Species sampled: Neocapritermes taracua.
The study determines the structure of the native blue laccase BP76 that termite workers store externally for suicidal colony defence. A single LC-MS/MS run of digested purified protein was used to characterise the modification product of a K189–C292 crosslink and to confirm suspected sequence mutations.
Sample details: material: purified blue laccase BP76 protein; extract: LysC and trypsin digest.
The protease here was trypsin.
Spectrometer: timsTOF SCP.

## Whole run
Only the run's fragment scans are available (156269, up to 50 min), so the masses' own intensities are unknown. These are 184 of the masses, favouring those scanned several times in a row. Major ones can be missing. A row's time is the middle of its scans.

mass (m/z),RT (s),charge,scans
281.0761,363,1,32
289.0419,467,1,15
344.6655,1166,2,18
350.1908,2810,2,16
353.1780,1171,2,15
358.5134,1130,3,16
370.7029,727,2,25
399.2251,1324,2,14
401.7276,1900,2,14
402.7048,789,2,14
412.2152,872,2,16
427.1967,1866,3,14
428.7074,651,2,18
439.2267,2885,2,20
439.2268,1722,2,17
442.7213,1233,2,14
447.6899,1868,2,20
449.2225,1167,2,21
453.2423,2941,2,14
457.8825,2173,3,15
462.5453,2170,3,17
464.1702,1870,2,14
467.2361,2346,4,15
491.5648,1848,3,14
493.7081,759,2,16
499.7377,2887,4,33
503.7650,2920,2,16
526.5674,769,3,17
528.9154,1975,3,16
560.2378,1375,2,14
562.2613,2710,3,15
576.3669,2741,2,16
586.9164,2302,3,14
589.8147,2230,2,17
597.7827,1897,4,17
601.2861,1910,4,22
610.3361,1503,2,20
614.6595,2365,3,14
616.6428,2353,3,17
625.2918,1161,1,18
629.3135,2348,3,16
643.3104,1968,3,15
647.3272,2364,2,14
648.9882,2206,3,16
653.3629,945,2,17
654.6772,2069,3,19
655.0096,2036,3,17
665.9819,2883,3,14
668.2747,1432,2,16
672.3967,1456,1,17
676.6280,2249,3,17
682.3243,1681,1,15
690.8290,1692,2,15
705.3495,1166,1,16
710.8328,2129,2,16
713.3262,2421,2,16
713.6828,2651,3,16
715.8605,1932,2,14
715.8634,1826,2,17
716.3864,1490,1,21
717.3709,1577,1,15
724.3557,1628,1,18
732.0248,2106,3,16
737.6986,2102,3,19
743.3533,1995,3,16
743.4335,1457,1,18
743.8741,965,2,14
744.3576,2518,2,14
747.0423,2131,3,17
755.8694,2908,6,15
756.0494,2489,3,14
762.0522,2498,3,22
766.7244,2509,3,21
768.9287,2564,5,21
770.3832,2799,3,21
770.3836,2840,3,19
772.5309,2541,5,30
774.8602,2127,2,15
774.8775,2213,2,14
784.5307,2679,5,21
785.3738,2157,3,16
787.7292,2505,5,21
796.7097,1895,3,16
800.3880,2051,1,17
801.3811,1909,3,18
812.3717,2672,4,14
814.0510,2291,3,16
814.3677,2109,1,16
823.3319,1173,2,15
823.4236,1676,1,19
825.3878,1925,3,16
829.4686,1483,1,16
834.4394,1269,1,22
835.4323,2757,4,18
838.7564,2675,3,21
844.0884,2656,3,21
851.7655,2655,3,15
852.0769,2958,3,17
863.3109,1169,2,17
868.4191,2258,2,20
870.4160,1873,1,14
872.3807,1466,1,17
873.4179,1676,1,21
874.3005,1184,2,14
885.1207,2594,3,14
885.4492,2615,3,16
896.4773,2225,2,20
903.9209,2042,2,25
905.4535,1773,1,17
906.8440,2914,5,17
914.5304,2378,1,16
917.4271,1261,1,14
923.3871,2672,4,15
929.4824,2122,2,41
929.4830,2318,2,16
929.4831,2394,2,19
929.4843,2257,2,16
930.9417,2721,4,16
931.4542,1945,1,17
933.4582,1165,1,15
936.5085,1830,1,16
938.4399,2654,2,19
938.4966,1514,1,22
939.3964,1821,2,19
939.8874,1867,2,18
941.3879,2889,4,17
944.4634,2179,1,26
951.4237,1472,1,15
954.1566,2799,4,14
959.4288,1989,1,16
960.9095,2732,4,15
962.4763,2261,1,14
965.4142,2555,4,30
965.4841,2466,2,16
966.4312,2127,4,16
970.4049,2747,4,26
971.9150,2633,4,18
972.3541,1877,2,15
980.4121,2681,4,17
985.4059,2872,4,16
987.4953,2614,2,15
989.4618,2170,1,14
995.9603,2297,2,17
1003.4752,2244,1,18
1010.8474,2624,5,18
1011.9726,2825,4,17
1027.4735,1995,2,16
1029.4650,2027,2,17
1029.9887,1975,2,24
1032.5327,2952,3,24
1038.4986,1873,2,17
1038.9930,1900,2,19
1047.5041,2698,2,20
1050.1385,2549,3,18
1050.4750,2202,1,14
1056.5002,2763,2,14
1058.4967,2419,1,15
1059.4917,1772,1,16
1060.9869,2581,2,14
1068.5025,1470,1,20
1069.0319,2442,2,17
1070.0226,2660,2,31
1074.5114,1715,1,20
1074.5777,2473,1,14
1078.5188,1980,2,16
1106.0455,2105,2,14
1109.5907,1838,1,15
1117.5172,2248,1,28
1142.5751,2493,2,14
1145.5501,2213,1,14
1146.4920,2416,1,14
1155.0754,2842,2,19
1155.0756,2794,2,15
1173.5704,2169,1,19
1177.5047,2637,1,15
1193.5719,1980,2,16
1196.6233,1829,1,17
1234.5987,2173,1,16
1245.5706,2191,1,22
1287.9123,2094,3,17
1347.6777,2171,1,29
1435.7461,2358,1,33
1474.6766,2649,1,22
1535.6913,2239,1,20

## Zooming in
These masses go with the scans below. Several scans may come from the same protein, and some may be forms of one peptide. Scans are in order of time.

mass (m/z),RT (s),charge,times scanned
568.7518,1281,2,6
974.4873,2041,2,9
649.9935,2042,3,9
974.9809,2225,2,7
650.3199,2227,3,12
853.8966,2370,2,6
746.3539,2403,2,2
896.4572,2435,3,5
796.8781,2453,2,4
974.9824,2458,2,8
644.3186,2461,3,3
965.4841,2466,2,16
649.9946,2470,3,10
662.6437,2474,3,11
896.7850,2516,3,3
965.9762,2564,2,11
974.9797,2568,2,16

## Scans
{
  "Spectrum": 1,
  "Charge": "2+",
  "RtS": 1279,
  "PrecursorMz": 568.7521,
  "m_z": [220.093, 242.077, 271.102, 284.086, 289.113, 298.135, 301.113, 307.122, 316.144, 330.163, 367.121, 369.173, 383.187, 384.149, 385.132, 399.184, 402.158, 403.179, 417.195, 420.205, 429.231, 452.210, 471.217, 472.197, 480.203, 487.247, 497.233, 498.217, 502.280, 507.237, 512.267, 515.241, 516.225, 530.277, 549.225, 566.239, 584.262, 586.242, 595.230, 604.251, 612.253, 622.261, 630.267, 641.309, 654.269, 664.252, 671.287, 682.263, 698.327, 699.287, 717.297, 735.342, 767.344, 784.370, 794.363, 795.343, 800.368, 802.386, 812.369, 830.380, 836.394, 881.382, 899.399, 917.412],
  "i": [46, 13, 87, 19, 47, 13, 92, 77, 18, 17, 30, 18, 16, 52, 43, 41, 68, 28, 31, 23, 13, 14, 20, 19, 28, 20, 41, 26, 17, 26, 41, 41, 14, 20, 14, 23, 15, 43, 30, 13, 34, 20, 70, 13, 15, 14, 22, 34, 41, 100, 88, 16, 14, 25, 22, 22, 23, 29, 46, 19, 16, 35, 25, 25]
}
Rank 1: NGETLDSISSN
P(correct): 99%
Other possibilities: none found
From: Laccase BP76 (A0A0S3AND7, Neocapritermes taracua)
Ions assigned: 220.093 y(2); 284.086 b(3)-NH3; 289.113 y(3)-H2O; 301.113 b(3); 307.122 y(3); 330.163 int. TLD; 384.149 b(4)-H2O; 385.132 b(4)-NH3; 402.158 b(4); 403.179 y(4)-NH3; 417.195 int. TLDS; 420.205 y(4); 429.231 int. LDSI; 487.247 a(5); 497.233 b(5)-H2O; 498.217 b(5)-NH3; 507.237 y(5); 515.241 b(5); 604.251 y(6)-H2O; 612.253 b(6)-H2O; 622.261 y(6); 630.267 b(6); 699.287 b(7)-H2O; 717.297 b(7); 735.342 y(7); 802.386 a(8); 812.369 b(8)-H2O; 830.380 b(8); 836.394 y(8); 899.399 b(9)-H2O; 917.412 b(9)

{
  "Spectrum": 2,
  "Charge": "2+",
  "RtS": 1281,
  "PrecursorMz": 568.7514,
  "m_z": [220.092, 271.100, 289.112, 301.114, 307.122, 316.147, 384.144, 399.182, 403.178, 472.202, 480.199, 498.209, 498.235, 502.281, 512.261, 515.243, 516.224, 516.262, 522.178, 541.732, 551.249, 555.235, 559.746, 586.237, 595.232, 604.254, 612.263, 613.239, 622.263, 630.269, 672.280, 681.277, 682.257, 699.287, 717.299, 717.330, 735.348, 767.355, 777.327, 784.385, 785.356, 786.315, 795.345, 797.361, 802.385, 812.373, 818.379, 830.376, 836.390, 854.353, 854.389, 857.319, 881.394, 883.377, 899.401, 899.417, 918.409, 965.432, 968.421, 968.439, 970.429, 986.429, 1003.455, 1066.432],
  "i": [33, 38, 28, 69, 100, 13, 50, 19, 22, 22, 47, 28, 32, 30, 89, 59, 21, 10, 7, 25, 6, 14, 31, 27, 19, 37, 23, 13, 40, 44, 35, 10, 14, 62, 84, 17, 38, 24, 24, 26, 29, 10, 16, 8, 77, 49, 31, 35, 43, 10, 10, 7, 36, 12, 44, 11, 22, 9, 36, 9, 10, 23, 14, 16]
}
The same precursor as scan 1 and at about the same time. Shared peaks include that scan's b(6), b(7), b(8), y(2), y(3), y(6), y(7) and y(8).
Rank 1: NGETLDSISSN
P(correct): 99%
Other possibilities: none found
From: Laccase BP76 (A0A0S3AND7, Neocapritermes taracua)
Ions assigned: 220.092 y(2); 289.112 y(3)-H2O; 301.114 b(3); 307.122 y(3); 316.147 int. LDS; 384.144 b(4)-H2O; 403.178 y(4)-NH3; 498.209 b(5)-NH3; 515.243 b(5); 559.746 precursor-H2O++; 604.254 y(6)-H2O; 612.263 b(6)-H2O; 613.239 b(6)-NH3; 622.263 y(6); 630.269 b(6); 699.287 b(7)-H2O; 717.299 b(7); 717.330 y(7)-H2O; 735.348 y(7); 802.385 a(8); 812.373 b(8)-H2O; 818.379 y(8)-H2O; 830.376 b(8); 836.390 y(8); 899.401 b(9)-H2O; 965.432 y(9); 986.429 b(10)-H2O

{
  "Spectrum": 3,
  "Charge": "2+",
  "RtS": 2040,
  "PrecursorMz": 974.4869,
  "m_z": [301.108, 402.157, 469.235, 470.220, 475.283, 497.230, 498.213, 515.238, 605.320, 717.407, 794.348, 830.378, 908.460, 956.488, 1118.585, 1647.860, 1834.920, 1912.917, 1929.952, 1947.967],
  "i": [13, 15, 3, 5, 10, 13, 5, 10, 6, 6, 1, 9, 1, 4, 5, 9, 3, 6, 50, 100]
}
Relative to scan 1, this peptide measures about 811.47 Da heavier. Shared peaks include that scan's b(3), b(4), b(5) and b(8). Moved by the same mass: scan 1's y(3) to 1118.585 (y(10) here), y(8) to 1647.860 (y(15) here).
Rank 1: NGETLDSISSNLLETNLK
P(correct): 90%
Other possibilities: none found
From: Laccase BP76 (A0A0S3AND7, Neocapritermes taracua)
Ions assigned: 301.108 b(3); 402.157 b(4); 475.283 y(4); 497.230 b(5)-H2O; 498.213 b(5)-NH3; 515.238 b(5); 717.407 y(6); 830.378 b(8); 908.460 y(17)-H2O++; 1118.585 y(10); 1647.860 y(15); 1947.967 precursor

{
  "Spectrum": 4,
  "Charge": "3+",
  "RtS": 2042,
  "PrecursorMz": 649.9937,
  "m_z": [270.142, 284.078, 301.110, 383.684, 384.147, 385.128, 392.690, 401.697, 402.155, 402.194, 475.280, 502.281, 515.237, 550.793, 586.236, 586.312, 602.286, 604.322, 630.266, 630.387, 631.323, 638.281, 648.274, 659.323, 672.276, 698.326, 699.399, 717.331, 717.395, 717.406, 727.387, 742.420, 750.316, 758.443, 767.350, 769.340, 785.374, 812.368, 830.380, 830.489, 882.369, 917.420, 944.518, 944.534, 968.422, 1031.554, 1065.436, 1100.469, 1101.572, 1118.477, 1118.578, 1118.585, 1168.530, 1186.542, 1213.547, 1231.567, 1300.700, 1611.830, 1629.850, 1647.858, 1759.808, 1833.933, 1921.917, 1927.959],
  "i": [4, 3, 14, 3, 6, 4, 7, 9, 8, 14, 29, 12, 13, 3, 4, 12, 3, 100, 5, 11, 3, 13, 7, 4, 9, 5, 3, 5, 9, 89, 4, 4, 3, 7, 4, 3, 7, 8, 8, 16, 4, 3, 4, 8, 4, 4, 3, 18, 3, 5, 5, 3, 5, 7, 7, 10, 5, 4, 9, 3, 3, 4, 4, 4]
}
Same neutral mass as scan 3, in a different charge state and at about the same time. Shared peaks include scan 3's b(3), b(4), b(5), b(8), y(4), y(6), y(10) and y(15).
Rank 1: NGETLDSISSNLLETNLK
P(correct): 99%
Other possibilities: none found
From: Laccase BP76 (A0A0S3AND7, Neocapritermes taracua)
Ions assigned: 301.110 b(3); 384.147 b(4)-H2O; 385.128 b(4)-NH3; 402.155 b(4); 402.194 int. ISSN; 475.280 y(4); 515.237 b(5); 550.793 y(10)-H2O++; 586.312 y(5)-H2O; 604.322 y(5); 630.266 b(6); 699.399 y(6)-H2O; 717.406 y(6); 812.368 b(8)-H2O; 830.380 b(8); 830.489 y(7); 917.420 b(9); 944.534 y(8); 1031.554 y(9); 1100.469 b(11)-H2O; 1101.572 y(10)-NH3; 1118.477 b(11); 1118.585 y(10); 1213.547 b(12)-H2O; 1231.567 b(12); 1300.700 y(12)-H2O; 1629.850 y(15)-H2O; 1647.858 y(15); 1833.933 y(17)

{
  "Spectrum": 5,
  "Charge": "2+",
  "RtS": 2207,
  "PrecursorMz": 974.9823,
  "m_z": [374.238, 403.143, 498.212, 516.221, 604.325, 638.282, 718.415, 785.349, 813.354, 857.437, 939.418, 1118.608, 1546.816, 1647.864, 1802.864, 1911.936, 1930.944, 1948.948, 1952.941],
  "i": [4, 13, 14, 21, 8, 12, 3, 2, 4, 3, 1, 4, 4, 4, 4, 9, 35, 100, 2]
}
Compared with scan 4, this peptide measures about 0.99 Da heavier. Shared peaks include that scan's y(5), y(10) and y(15). Moved by the same mass: scan 4's b(4) to 403.143, b(5) to 516.221.
Rank 1: N(+0.98)GETLDSISSNLLETNLK
P(correct): 85%
Other possibilities: none found
From: Laccase BP76 (A0A0S3AND7, Neocapritermes taracua)
Ions assigned: 374.238 y(3); 403.143 b(4); 498.212 b(5)-H2O; 516.221 b(5); 604.325 y(5); 813.354 b(8)-H2O; 1118.608 y(10); 1546.816 y(14); 1647.864 y(15); 1802.864 b(17); 1948.948 precursor

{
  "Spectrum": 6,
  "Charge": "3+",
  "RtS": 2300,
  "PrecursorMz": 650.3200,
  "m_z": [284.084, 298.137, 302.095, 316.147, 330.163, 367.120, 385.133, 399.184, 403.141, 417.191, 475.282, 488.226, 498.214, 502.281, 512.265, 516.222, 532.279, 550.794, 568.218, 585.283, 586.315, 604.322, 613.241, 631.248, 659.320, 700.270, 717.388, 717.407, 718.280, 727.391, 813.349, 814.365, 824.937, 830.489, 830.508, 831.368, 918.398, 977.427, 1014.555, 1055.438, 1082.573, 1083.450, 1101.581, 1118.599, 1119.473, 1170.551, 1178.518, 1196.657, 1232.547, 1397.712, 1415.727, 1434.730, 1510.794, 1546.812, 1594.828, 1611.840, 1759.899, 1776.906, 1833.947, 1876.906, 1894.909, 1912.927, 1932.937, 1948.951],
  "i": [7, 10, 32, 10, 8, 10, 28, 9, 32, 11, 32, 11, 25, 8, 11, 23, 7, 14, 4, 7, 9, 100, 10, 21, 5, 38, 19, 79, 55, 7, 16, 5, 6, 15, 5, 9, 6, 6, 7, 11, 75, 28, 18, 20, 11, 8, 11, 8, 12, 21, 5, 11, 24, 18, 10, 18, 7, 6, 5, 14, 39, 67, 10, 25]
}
Same neutral mass as scan 5, at another charge, but 2 min later. The peaks in common include that scan's b(4), b(5), y(5), y(10) and y(14).
Rank 1: N(+0.98)GETLDSISSNLLETNLK
P(correct): 99%
Other possibilities: none found
From: Laccase BP76 (A0A0S3AND7, Neocapritermes taracua)
Ions assigned: 284.084 b(3)-H2O; 298.137 int. LDS-H2O; 302.095 b(3); 316.147 int. LDS; 330.163 int. TLD; 385.133 b(4)-H2O; 403.141 b(4); 417.191 int. TLDS; 475.282 y(4); 488.226 a(5); 498.214 b(5)-H2O; 516.222 b(5); 550.794 y(10)-H2O++; 586.315 y(5)-H2O; 604.322 y(5); 613.241 b(6)-H2O; 631.248 b(6); 700.270 b(7)-H2O; 717.407 y(6); 718.280 b(7); 813.349 b(8)-H2O; 830.489 y(7); 831.368 b(8); 918.398 b(9); 1014.555 y(9)-NH3; 1101.581 y(10)-NH3; 1118.599 y(10); 1119.473 b(11); 1232.547 b(12); 1415.727 y(13)-H2O; 1546.812 y(14); 1759.899 y(16)-NH3; 1776.906 y(16); 1833.947 y(17); 1948.951 precursor

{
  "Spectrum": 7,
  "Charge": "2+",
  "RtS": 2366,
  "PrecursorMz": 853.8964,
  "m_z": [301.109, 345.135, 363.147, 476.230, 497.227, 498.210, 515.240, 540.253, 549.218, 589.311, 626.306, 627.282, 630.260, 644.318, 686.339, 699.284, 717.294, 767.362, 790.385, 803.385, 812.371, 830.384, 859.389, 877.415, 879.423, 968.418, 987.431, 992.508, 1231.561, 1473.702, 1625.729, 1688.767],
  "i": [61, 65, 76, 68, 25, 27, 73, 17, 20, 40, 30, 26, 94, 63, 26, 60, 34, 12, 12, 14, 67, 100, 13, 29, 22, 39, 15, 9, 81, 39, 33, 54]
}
Against scan 3, this peptide measures about 241.18 Da lighter. The peaks in common include that scan's b(3), b(5) and b(8). Shifted by that mass: that scan's y(6) to 476.230 (y(4) here), y(10) to 877.415 (y(8) here).
Rank 1: NGETLDSISSNLLETN
P(correct): 99%
Other possibilities: none found
From: Laccase BP76 (A0A0S3AND7, Neocapritermes taracua)
Ions assigned: 301.109 b(3); 345.135 y(3)-H2O; 363.147 y(3); 476.230 y(4); 497.227 b(5)-H2O; 498.210 b(5)-NH3; 515.240 b(5); 589.311 y(5); 630.260 b(6); 686.339 y(6)-NH3; 699.284 b(7)-H2O; 717.294 b(7); 790.385 y(7); 812.371 b(8)-H2O; 830.384 b(8); 877.415 y(8); 987.431 b(10)-NH3; 1231.561 b(12); 1473.702 b(14)

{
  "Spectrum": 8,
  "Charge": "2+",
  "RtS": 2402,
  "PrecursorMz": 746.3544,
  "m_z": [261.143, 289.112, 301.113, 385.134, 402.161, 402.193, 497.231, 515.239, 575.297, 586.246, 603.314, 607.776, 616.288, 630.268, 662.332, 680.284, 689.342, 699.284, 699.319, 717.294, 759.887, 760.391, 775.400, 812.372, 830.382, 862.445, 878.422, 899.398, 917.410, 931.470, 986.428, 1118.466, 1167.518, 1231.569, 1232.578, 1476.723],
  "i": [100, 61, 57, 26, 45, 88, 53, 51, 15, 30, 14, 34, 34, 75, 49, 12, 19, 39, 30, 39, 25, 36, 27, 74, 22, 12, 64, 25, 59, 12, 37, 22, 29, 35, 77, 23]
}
Relative to scan 7, this peptide measures about 215.08 Da lighter. The peaks in common include scan 7's b(3), b(5), b(6), b(7), b(8) and b(12). Moved by the same mass: that scan's y(4) to 261.143 (y(2) here), y(7) to 575.297 (y(5) here), y(8) to 662.332 (y(6) here).
Rank 1: NGETLDSISSNLLE
P(correct): 99%
Other possibilities: none found
From: Laccase BP76 (A0A0S3AND7, Neocapritermes taracua)
Ions assigned: 261.143 y(2); 289.112 int. SSN; 301.113 b(3); 385.134 b(4)-NH3; 402.161 b(4); 402.193 int. ISSN; 497.231 b(5)-H2O; 515.239 b(5); 575.297 y(5); 630.268 b(6); 662.332 y(6); 699.284 b(7)-H2O; 717.294 b(7); 775.400 y(7); 812.372 b(8)-H2O; 830.382 b(8); 862.445 y(8); 899.398 b(9)-H2O; 917.410 b(9); 986.428 b(10)-H2O; 1118.466 b(11); 1231.569 b(12)

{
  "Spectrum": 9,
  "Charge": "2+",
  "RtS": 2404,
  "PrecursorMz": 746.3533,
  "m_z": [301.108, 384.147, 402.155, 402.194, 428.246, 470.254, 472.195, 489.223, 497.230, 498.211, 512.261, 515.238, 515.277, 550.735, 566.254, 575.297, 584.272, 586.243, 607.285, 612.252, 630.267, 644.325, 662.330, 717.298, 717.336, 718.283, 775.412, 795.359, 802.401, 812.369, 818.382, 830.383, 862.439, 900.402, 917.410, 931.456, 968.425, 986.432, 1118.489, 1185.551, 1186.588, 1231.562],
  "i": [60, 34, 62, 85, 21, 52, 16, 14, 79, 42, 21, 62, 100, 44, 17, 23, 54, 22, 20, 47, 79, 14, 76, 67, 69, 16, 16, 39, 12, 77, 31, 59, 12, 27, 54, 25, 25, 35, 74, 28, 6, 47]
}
The same precursor as scan 8 and at about the same time. The peaks in common include scan 8's b(8), b(9), b(11), b(12), y(5), y(6), y(7) and y(8).
Rank 1: NGETLDSISSNLLE
P(correct): 99%
Other possibilities: none found
From: Laccase BP76 (A0A0S3AND7, Neocapritermes taracua)
Ions assigned: 301.108 b(3); 384.147 b(4)-H2O; 402.155 b(4); 402.194 int. ISSN; 428.246 int. SNLL; 470.254 y(4)-H2O; 497.230 b(5)-H2O; 498.211 b(5)-NH3; 515.238 b(5); 575.297 y(5); 612.252 b(6)-H2O; 630.267 b(6); 644.325 y(6)-H2O; 662.330 y(6); 717.298 b(7); 775.412 y(7); 812.369 b(8)-H2O; 830.383 b(8); 862.439 y(8); 917.410 b(9); 986.432 b(10)-H2O; 1118.489 b(11); 1231.562 b(12)

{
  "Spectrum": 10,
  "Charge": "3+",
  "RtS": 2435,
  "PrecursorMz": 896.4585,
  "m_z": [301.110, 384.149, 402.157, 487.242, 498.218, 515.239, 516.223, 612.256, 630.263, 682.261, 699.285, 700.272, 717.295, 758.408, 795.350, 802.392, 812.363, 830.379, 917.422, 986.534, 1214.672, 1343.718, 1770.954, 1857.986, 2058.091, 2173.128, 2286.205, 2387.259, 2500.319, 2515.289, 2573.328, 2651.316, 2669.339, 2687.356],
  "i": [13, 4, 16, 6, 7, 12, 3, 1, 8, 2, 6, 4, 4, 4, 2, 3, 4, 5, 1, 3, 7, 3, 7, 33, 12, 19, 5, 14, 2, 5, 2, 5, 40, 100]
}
Relative to scan 4, this peptide measures about 739.39 Da heavier. The peaks in common include that scan's b(3), b(4), b(5), b(6), b(8) and b(9). Shifted by that mass: scan 4's y(4) to 1214.672 (y(11) here), y(5) to 1343.718 (y(12) here), y(9) to 1770.954 (y(16) here), y(10) to 1857.986 (y(17) here), y(15) to 2387.259 (y(22) here).
Rank 1: NGETLDSISSNLLETNLKQSSLPAR
P(correct): 90%
Other possibilities: none found
From: Laccase BP76 (A0A0S3AND7, Neocapritermes taracua)
Ions assigned: 301.110 b(3); 384.149 b(4)-H2O; 402.157 b(4); 487.242 a(5); 498.218 b(5)-NH3; 515.239 b(5); 612.256 b(6)-H2O; 630.263 b(6); 699.285 b(7)-H2O; 700.272 b(7)-NH3; 717.295 b(7); 758.408 y(7); 812.363 b(8)-H2O; 830.379 b(8); 917.422 b(9); 1214.672 y(11); 1343.718 y(12); 1770.954 y(16); 1857.986 y(17); 2058.091 y(19); 2173.128 y(20); 2286.205 y(21); 2387.259 y(22); 2573.328 y(24); 2687.356 precursor

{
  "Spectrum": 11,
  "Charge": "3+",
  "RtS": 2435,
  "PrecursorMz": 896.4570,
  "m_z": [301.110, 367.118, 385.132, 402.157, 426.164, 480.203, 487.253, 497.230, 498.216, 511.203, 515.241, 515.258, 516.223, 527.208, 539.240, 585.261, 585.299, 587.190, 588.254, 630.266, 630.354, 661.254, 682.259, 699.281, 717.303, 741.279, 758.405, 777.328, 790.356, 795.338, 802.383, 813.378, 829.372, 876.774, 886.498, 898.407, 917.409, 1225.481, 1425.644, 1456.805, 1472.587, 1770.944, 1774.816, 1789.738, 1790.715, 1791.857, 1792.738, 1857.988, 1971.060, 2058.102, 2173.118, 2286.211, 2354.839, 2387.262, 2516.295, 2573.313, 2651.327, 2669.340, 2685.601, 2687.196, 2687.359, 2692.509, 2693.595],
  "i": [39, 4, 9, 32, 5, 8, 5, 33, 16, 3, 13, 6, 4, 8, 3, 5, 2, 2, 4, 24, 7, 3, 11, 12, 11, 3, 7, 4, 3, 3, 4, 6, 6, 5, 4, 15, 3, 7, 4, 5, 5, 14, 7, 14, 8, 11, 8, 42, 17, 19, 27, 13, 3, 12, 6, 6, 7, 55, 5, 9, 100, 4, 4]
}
The same precursor as scan 10 and at about the same time. The peaks in common include that scan's y(7), y(16), y(17), y(19), y(20), y(21), y(22) and y(24).
Rank 1: NGETLDSISSNLLETNLKQSSLPAR
P(correct): 99%
Other possibilities: none found
From: Laccase BP76 (A0A0S3AND7, Neocapritermes taracua)
Ions assigned: 301.110 b(3); 385.132 b(4)-NH3; 402.157 b(4); 497.230 b(5)-H2O; 498.216 b(5)-NH3; 515.241 b(5); 630.266 b(6); 630.354 y(6); 699.281 b(7)-H2O; 717.303 b(7); 758.405 y(7); 886.498 y(8); 917.409 b(9); 1456.805 y(13); 1770.944 y(16); 1857.988 y(17); 1971.060 y(18); 2058.102 y(19); 2173.118 y(20); 2286.211 y(21); 2387.262 y(22); 2516.295 y(23); 2573.313 y(24); 2687.359 precursor

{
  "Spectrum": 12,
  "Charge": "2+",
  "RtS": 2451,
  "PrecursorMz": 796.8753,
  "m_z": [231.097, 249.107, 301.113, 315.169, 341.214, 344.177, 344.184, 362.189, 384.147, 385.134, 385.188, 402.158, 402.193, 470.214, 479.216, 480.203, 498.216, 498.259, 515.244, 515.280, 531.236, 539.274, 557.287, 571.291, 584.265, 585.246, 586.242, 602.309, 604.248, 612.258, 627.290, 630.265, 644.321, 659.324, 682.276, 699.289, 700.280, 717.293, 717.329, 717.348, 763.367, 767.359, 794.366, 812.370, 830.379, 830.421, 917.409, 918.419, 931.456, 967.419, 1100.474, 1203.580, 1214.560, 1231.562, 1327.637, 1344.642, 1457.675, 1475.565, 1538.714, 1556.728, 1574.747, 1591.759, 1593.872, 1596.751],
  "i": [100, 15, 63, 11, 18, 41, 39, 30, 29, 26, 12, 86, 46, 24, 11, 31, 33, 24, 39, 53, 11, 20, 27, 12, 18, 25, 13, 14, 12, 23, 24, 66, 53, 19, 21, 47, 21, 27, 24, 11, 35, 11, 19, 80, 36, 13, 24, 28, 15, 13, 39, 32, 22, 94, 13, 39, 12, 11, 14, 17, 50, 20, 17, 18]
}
Compared with scan 8, this peptide measures about 101.04 Da heavier. Shared peaks include that scan's b(3), b(4), b(5), b(6), b(7), b(8), b(9) and b(12). Moved by the same mass: scan 8's y(2) to 362.189 (y(3) here), y(6) to 763.367 (y(7) here).
Rank 1: NGETLDSISSNLLET
P(correct): 99%
Other possibilities: none found
From: Laccase BP76 (A0A0S3AND7, Neocapritermes taracua)
Ions assigned: 231.097 y(2)-H2O; 249.107 y(2); 301.113 b(3); 341.214 int. NLL; 344.177 int. ETL; 344.184 y(3)-H2O; 362.189 y(3); 384.147 b(4)-H2O; 385.134 b(4)-NH3; 402.158 b(4); 402.193 int. ISSN; 498.216 b(5)-NH3; 515.244 b(5); 571.291 y(5)-H2O; 612.258 b(6)-H2O; 630.265 b(6); 659.324 y(6)-NH3; 699.289 b(7)-H2O; 700.280 b(7)-NH3; 717.293 b(7); 763.367 y(7); 812.370 b(8)-H2O; 830.379 b(8); 917.409 b(9); 1100.474 b(11)-H2O; 1214.560 b(12)-NH3; 1231.562 b(12); 1327.637 b(13)-NH3; 1344.642 b(13)

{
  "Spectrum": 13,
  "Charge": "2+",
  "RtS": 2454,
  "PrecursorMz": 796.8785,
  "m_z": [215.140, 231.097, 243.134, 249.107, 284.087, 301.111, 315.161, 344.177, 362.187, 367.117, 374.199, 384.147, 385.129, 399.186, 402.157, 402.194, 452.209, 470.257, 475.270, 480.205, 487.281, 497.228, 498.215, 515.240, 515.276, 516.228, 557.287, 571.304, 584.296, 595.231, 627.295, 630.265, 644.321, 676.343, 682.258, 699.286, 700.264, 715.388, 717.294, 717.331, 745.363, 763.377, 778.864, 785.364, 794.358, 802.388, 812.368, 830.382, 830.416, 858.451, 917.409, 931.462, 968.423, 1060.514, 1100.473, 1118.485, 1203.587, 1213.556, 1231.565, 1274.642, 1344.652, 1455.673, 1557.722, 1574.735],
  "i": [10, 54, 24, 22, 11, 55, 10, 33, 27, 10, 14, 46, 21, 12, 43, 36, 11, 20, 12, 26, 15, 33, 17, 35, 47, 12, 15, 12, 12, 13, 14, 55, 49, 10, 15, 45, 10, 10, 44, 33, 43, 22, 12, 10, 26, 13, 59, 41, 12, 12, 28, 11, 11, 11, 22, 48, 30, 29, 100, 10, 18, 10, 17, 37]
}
The same precursor as scan 12 and at about the same time. The peaks in common include that scan's b(7), b(8), b(9), b(12), b(13), y(2), y(3) and y(7).
Rank 1: NGETLDSISSNLLET
P(correct): 99%
Other possibilities: none found
From: Laccase BP76 (A0A0S3AND7, Neocapritermes taracua)
Ions assigned: 231.097 y(2)-H2O; 249.107 y(2); 284.087 b(3)-NH3; 301.111 b(3); 315.161 int. SNL; 344.177 y(3)-H2O; 362.187 y(3); 384.147 b(4)-H2O; 385.129 b(4)-NH3; 402.157 b(4); 402.194 int. ISSN; 470.257 int. NLLE; 475.270 y(4); 497.228 b(5)-H2O; 498.215 b(5)-NH3; 515.240 b(5); 571.304 y(5)-H2O; 630.265 b(6); 676.343 y(6); 699.286 b(7)-H2O; 700.264 b(7)-NH3; 717.294 b(7); 745.363 y(7)-H2O; 763.377 y(7); 802.388 a(8); 812.368 b(8)-H2O; 830.382 b(8); 858.451 y(8)-H2O; 917.409 b(9); 1060.514 y(10)-H2O; 1100.473 b(11)-H2O; 1118.485 b(11); 1213.556 b(12)-H2O; 1231.565 b(12); 1274.642 y(12)-H2O; 1344.652 b(13); 1455.673 b(14)-H2O

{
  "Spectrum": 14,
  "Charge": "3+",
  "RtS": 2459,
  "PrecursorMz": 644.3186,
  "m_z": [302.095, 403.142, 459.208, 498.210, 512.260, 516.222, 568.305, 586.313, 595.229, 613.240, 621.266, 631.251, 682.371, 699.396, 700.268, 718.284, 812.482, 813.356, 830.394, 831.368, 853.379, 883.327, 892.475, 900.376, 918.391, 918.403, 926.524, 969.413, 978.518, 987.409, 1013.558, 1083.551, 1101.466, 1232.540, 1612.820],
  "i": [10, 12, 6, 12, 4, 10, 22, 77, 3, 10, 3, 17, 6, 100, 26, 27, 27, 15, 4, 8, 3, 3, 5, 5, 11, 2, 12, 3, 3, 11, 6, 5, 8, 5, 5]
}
Rank 1: N(-17.03)GETLDSISSNLLETNLK
P(correct): 35%
Other possibilities: none found
From: Laccase BP76 (A0A0S3AND7, Neocapritermes taracua), if the peptide is right
Ions assigned: 498.210 b(5); 586.313 y(5)-H2O; 595.229 b(6)-H2O; 613.240 b(6); 699.396 y(6)-H2O; 700.268 b(7); 812.482 y(7)-H2O; 813.356 b(8); 900.376 b(9); 926.524 y(8)-H2O; 969.413 b(10)-H2O; 987.409 b(10); 1013.558 y(9)-H2O; 1101.466 b(11)

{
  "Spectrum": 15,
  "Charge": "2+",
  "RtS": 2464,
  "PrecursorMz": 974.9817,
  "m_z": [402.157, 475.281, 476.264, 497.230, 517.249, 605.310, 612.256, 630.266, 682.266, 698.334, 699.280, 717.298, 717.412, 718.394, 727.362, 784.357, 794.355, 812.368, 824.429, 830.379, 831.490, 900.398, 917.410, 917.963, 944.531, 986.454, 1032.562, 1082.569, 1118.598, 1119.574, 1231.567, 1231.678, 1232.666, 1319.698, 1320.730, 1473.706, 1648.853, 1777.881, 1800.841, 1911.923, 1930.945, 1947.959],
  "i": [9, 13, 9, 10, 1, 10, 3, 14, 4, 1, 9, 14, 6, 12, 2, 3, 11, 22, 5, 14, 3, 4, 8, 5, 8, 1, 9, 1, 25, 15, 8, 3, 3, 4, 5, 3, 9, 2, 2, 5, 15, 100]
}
Compared with scan 4, this peptide measures about 0.99 Da heavier. The peaks in common include scan 4's b(4), b(6), b(8), b(9) and b(12). Moved by the same mass: scan 4's y(4) to 476.264, y(5) to 605.310, y(6) to 718.394, y(7) to 831.490, y(9) to 1032.562.
Rank 1: NGETLDSISSNLLETN(+0.98)LK
P(correct): 95%
Other possibilities: none found
From: Laccase BP76 (A0A0S3AND7, Neocapritermes taracua)
Ions assigned: 402.157 b(4); 476.264 y(4); 497.230 b(5)-H2O; 605.310 y(5); 612.256 b(6)-H2O; 630.266 b(6); 699.280 b(7)-H2O; 717.298 b(7); 718.394 y(6); 812.368 b(8)-H2O; 830.379 b(8); 831.490 y(7); 900.398 b(9)-NH3; 917.410 b(9); 917.963 y(17)++; 986.454 b(10)-H2O; 1032.562 y(9); 1119.574 y(10); 1231.567 b(12); 1232.666 y(11); 1319.698 y(12); 1473.706 b(14); 1648.853 y(15); 1777.881 y(16)

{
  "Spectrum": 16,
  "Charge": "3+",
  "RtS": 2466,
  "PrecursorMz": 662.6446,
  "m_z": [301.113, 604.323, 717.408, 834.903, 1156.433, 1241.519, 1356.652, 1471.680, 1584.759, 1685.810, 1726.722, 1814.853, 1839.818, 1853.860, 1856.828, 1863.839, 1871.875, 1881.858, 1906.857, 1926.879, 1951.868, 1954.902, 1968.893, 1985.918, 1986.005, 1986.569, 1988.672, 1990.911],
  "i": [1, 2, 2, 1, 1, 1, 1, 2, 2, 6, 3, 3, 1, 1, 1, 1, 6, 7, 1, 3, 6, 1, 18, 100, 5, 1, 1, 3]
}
Compared with scan 4, the neutral mass is about 37.95 Da heavier. Shared peaks include that scan's b(3), y(5) and y(6). Moved by the same mass: that scan's b(11) to 1156.433, y(15) to 1685.810, y(17) to 1871.875.
Rank 1: NGETLDSISSNLLETNLK and a calcium ion in place of two protons (+37.947 Da), position not fixed by the fragments
P(correct): 90%
Other possibilities: none found
From: Laccase BP76 (A0A0S3AND7, Neocapritermes taracua)
Ions assigned: 301.113 b(3); 604.323 y(5); 717.408 y(6); 834.903 y(15)-NH3++; 1156.433 b(11); 1471.680 y(13); 1584.759 y(14); 1685.810 y(15); 1726.722 b(16); 1814.853 y(16); 1839.818 b(17); 1853.860 y(17)-H2O; 1871.875 y(17); 1985.918 precursor

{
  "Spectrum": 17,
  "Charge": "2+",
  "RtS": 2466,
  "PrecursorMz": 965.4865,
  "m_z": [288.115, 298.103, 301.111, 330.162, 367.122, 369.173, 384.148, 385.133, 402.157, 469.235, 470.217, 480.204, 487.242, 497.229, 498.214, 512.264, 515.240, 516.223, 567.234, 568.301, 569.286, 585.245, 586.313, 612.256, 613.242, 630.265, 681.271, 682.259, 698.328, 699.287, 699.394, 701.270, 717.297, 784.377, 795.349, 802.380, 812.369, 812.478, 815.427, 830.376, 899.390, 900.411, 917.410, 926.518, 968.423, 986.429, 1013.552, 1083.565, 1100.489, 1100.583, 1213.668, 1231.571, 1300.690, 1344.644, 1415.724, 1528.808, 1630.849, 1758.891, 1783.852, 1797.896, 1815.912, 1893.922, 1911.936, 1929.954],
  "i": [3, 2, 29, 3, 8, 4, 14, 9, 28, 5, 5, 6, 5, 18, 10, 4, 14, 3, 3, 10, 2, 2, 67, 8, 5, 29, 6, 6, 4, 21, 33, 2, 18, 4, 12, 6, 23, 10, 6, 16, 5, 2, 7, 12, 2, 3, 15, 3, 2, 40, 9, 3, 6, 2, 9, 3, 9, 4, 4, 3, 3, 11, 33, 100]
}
Relative to scan 3, the neutral mass is about 18.00 Da lighter. Recurring here: scan 3's b(3), b(4), b(5) and b(8). Moved by the same mass: that scan's y(6) to 699.394, y(10) to 1100.583.
Rank 1: NGETLDSISSNLLET(-18.01)NLK
P(correct): 50%
Other possibilities: NGETLDSISSNLLE(-18.01)TNLK, probability 35%
Localization is not certain.
From: Laccase BP76 (A0A0S3AND7, Neocapritermes taracua)
Ions assigned for the first candidate: 288.115 int. GET; 301.111 b(3); 330.162 int. TLD; 384.148 b(4)-H2O; 385.133 b(4)-NH3; 402.157 b(4); 487.242 a(5); 497.229 b(5)-H2O; 498.214 b(5)-NH3; 515.240 b(5); 568.301 y(5)-H2O; 569.286 y(5)-NH3; 586.313 y(5); 612.256 b(6)-H2O; 613.242 b(6)-NH3; 630.265 b(6); 699.287 b(7)-H2O; 699.394 y(6); 717.297 b(7); 802.380 a(8); 812.369 b(8)-H2O; 812.478 y(7); 815.427 y(15)++; 830.376 b(8); 917.410 b(9); 926.518 y(8); 986.429 b(10)-H2O; 1013.552 y(9); 1083.565 y(10)-NH3; 1100.583 y(10); 1213.668 y(11); 1231.571 b(12); 1300.690 y(12); 1344.644 b(13); 1415.724 y(13); 1528.808 y(14); 1758.891 y(16); 1783.852 b(17); 1797.896 y(17)-H2O; 1815.912 y(17); 1929.954 precursor

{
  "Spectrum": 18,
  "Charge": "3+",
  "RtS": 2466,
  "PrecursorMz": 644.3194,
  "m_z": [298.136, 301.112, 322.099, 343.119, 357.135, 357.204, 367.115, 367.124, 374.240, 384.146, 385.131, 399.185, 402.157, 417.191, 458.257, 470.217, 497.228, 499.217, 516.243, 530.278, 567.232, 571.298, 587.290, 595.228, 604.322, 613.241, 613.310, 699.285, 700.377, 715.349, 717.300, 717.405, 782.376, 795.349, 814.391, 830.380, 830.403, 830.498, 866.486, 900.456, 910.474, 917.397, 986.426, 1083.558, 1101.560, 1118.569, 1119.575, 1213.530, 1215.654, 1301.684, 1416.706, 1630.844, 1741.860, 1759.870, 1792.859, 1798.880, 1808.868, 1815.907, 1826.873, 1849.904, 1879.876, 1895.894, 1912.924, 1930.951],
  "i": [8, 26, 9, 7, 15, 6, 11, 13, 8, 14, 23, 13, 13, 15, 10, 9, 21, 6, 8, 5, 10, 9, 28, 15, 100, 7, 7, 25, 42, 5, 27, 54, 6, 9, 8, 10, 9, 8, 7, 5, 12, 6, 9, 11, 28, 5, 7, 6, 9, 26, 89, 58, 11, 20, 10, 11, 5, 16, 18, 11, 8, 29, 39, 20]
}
Relative to scan 3, the neutral mass is about 17.02 Da lighter. The peaks in common include that scan's b(3), b(4), b(8) and y(6). Shifted by that mass: scan 3's y(10) to 1101.560, y(15) to 1630.844.
Rank 1: NGETLDSISSN(-17.03)LLETNLK
P(correct): 70%
Other possibilities: none found
From: Laccase BP76 (A0A0S3AND7, Neocapritermes taracua), if the peptide is right
Ions assigned: 298.136 int. SN(-17.03)L; 301.112 b(3); 357.204 y(3)-NH3; 374.240 y(3); 384.146 b(4)-H2O; 385.131 b(4)-NH3; 402.157 b(4); 417.191 int. TLDS; 458.257 y(4)-NH3; 497.228 b(5)-H2O; 587.290 y(5)-NH3; 604.322 y(5); 613.241 b(6)-NH3; 699.285 b(7)-H2O; 700.377 y(6)-NH3; 717.300 b(7); 717.405 y(6); 830.380 b(8); 830.498 y(7); 900.456 y(17)-NH3++; 910.474 y(8)-NH3; 917.397 b(9); 986.426 b(10)-H2O; 1083.558 y(10)-H2O; 1101.560 y(10); 1301.684 y(12); 1416.706 y(13); 1630.844 y(15); 1741.860 y(16)-H2O; 1759.870 y(16); 1798.880 y(17)-H2O; 1930.951 precursor

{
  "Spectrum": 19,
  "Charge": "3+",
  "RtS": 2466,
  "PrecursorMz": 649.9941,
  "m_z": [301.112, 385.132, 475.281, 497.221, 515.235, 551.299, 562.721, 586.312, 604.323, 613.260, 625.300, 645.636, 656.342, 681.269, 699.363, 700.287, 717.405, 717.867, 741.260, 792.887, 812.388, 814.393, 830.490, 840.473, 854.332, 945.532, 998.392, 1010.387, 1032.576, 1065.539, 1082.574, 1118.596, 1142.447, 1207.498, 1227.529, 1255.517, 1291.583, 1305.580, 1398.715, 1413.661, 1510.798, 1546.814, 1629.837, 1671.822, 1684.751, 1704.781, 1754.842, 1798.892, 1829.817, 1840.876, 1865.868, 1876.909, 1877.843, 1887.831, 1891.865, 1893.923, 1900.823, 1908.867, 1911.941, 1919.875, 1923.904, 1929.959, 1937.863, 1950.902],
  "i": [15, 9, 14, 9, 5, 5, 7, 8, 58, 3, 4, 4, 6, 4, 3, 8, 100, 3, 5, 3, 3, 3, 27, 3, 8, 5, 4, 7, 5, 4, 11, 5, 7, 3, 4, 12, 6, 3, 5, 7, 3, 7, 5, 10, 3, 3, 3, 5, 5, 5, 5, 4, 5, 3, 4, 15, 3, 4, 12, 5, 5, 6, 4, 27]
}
Same precursor as scan 4, but 7 min later. Shared peaks include that scan's b(3), b(5), y(4), y(5), y(6), y(7) and y(10).
Rank 1: NGETLDSISSNLLETNLK
P(correct): 90%
Other possibilities: none found
From: Laccase BP76 (A0A0S3AND7, Neocapritermes taracua)
Ions assigned: 301.112 b(3); 385.132 b(4)-NH3; 475.281 y(4); 515.235 b(5); 586.312 y(5)-H2O; 604.323 y(5); 717.405 y(6); 830.490 y(7); 1118.596 y(10); 1546.814 y(14); 1629.837 y(15)-H2O

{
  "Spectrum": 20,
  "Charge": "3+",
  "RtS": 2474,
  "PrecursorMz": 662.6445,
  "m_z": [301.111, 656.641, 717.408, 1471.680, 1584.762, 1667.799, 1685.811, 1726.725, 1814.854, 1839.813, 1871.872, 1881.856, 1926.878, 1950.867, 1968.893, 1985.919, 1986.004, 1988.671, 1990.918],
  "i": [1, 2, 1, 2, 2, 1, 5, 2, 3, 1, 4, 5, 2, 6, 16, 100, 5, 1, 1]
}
Rank 1: NGETLDSISSNLLETNLK with a calcium ion in place of two protons (+37.947 Da); the site is not settled
P(correct): 40%
Other possibilities: none found
From: Laccase BP76 (A0A0S3AND7, Neocapritermes taracua), if the peptide is right
Ions assigned: 301.111 b(3); 656.641 precursor-H2O+++; 717.408 y(6); 1471.680 y(13); 1584.762 y(14); 1667.799 y(15)-H2O; 1685.811 y(15); 1726.725 b(16); 1814.854 y(16); 1839.813 b(17); 1871.872 y(17); 1985.919 precursor

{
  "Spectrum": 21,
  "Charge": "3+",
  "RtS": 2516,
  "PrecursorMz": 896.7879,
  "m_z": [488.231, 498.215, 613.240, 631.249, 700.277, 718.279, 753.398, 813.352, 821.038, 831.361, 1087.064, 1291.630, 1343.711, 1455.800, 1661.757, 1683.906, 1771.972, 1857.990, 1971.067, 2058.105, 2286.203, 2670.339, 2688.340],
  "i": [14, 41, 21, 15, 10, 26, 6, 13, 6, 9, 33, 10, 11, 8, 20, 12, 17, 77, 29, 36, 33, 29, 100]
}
Compared with scan 10, the neutral mass is about 0.99 Da heavier. The peaks in common include that scan's y(12), y(17), y(19) and y(21). Moved by the same mass: that scan's b(6) to 631.249, b(7) to 718.279, b(8) to 831.361.
Rank 1: N(+0.98)GETLDSISSNLLETNLKQSSLPAR
P(correct): 90%
Other possibilities: none found
From: Laccase BP76 (A0A0S3AND7, Neocapritermes taracua)
Ions assigned: 498.215 b(5)-H2O; 613.240 b(6)-H2O; 631.249 b(6); 700.277 b(7)-H2O; 718.279 b(7); 813.352 b(8)-H2O; 831.361 b(8); 1087.064 y(20)++; 1343.711 y(12); 1683.906 y(15); 1857.990 y(17); 1971.067 y(18); 2058.105 y(19); 2286.203 y(21); 2688.340 precursor

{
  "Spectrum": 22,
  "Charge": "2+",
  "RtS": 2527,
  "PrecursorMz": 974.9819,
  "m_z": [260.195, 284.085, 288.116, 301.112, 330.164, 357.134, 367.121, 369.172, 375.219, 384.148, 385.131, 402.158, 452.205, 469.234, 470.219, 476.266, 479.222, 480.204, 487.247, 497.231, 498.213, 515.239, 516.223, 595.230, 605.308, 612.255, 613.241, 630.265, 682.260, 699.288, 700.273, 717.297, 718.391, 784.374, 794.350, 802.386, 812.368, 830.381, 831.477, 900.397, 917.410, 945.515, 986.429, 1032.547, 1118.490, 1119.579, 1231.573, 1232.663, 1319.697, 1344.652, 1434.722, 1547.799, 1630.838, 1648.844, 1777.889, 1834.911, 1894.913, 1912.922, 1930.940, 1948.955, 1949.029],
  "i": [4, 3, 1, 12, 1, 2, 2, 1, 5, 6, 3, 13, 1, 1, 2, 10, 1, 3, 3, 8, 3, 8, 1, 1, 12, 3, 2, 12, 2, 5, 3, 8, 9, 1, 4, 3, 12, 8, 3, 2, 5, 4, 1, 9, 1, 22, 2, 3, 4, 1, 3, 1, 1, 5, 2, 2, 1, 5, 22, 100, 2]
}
Same precursor as scan 15. Recurring here: scan 15's y(6), y(7), y(9), y(10), y(11), y(12), y(15) and y(16).
Rank 1: NGETLDSISSNLLETN(+0.98)LK
P(correct): 99%
Other possibilities: none found
From: Laccase BP76 (A0A0S3AND7, Neocapritermes taracua)
Ions assigned: 260.195 y(2); 284.085 b(3)-NH3; 288.116 int. GET; 301.112 b(3); 330.164 int. TLD; 375.219 y(3); 384.148 b(4)-H2O; 385.131 b(4)-NH3; 402.158 b(4); 476.266 y(4); 487.247 a(5); 497.231 b(5)-H2O; 498.213 b(5)-NH3; 515.239 b(5); 605.308 y(5); 612.255 b(6)-H2O; 613.241 b(6)-NH3; 630.265 b(6); 699.288 b(7)-H2O; 700.273 b(7)-NH3; 717.297 b(7); 718.391 y(6); 802.386 a(8); 812.368 b(8)-H2O; 830.381 b(8); 831.477 y(7); 917.410 b(9); 945.515 y(8); 986.429 b(10)-H2O; 1032.547 y(9); 1118.490 b(11); 1119.579 y(10); 1231.573 b(12); 1232.663 y(11); 1319.697 y(12); 1344.652 b(13); 1434.722 y(13); 1547.799 y(14); 1630.838 y(15)-H2O; 1648.844 y(15); 1777.889 y(16); 1834.911 y(17); 1948.955 precursor

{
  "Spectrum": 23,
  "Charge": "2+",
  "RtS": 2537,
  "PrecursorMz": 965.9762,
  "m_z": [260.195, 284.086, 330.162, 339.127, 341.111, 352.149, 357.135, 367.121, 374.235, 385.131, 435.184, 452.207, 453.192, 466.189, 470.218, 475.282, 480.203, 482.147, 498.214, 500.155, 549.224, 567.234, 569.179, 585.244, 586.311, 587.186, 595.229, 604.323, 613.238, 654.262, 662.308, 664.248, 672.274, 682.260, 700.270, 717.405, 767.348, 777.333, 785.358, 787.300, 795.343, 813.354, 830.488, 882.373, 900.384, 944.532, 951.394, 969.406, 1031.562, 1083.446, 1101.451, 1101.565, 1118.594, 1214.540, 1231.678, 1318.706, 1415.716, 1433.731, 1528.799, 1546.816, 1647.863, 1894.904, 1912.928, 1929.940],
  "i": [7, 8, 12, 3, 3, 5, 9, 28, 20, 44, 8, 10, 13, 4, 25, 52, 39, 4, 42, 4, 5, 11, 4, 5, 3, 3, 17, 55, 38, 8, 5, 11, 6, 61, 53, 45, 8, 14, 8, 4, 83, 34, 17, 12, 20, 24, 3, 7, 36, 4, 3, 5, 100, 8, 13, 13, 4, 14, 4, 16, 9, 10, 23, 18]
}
Compared with scan 3, the neutral mass is about 17.02 Da lighter. Shared peaks include that scan's y(4), y(6), y(10) and y(15). Shifted by that mass: that scan's b(3) to 284.086, b(4) to 385.131, b(5) to 498.214, b(8) to 813.354.
Rank 1: N(-17.03)GETLDSISSNLLETNLK
P(correct): 70%
Other possibilities: none found
From: Laccase BP76 (A0A0S3AND7, Neocapritermes taracua), if the peptide is right
Ions assigned: 260.195 y(2); 284.086 b(3); 330.162 int. TLD; 357.135 a(4); 367.121 b(4)-H2O; 374.235 y(3); 385.131 b(4); 470.218 a(5); 475.282 y(4); 480.203 b(5)-H2O; 498.214 b(5); 585.244 a(6); 586.311 y(5)-H2O; 595.229 b(6)-H2O; 604.323 y(5); 613.238 b(6); 672.274 a(7); 682.260 b(7)-H2O; 700.270 b(7); 717.405 y(6); 785.358 a(8); 795.343 b(8)-H2O; 813.354 b(8); 830.488 y(7); 882.373 b(9)-H2O; 900.384 b(9); 944.532 y(8); 969.406 b(10)-H2O; 1031.562 y(9); 1083.446 b(11)-H2O; 1101.451 b(11); 1101.565 y(10)-NH3; 1118.594 y(10); 1214.540 b(12); 1231.678 y(11); 1318.706 y(12); 1415.716 y(13)-H2O; 1433.731 y(13); 1528.799 y(14)-H2O; 1546.816 y(14); 1647.863 y(15)

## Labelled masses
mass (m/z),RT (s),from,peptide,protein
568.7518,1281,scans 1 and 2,NGETLDSISSN,Laccase BP76 (A0A0S3AND7)
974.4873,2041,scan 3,NGETLDSISSNLLETNLK,Laccase BP76 (A0A0S3AND7)
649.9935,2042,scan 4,NGETLDSISSNLLETNLK,Laccase BP76 (A0A0S3AND7)
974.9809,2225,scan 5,N(+0.98)GETLDSISSNLLETNLK,Laccase BP76 (A0A0S3AND7)
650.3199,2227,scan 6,N(+0.98)GETLDSISSNLLETNLK,Laccase BP76 (A0A0S3AND7)
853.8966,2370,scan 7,NGETLDSISSNLLETN,Laccase BP76 (A0A0S3AND7)
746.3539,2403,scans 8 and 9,NGETLDSISSNLLE,Laccase BP76 (A0A0S3AND7)
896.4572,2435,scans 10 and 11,NGETLDSISSNLLETNLKQSSLPAR,Laccase BP76 (A0A0S3AND7)
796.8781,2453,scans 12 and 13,NGETLDSISSNLLET,Laccase BP76 (A0A0S3AND7)
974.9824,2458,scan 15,NGETLDSISSNLLETN(+0.98)LK,Laccase BP76 (A0A0S3AND7)
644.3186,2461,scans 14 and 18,NGETLDSISSN(-17.03)LLETNLK (uncertain),"Laccase BP76 (A0A0S3AND7), if the peptide is right"
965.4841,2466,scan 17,NGETLDSISSNLLET(-18.01)NLK (site uncertain),Laccase BP76 (A0A0S3AND7)
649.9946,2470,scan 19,NGETLDSISSNLLETNLK,Laccase BP76 (A0A0S3AND7)
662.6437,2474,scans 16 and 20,"NGETLDSISSNLLETNLK and a calcium ion in place of two protons (+37.947 Da), position not fixed by the fragments",Laccase BP76 (A0A0S3AND7)
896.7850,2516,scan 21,N(+0.98)GETLDSISSNLLETNLKQSSLPAR,Laccase BP76 (A0A0S3AND7)
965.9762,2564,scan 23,N(-17.03)GETLDSISSNLLETNLK (uncertain),"Laccase BP76 (A0A0S3AND7), if the peptide is right"
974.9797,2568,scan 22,NGETLDSISSNLLETN(+0.98)LK,Laccase BP76 (A0A0S3AND7)

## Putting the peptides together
- Scans 1, 2, 3, 4, 5, 6, 7, 8, 9, 10, 11, 12, 13, 15, 16, 17, 19, 21 and 22: 6 peptides of Laccase BP76 (A0A0S3AND7, Neocapritermes taracua). These scans cover residues 562-586 of its 657 residues. Scans 14, 18, 20 and 23 may belong here too.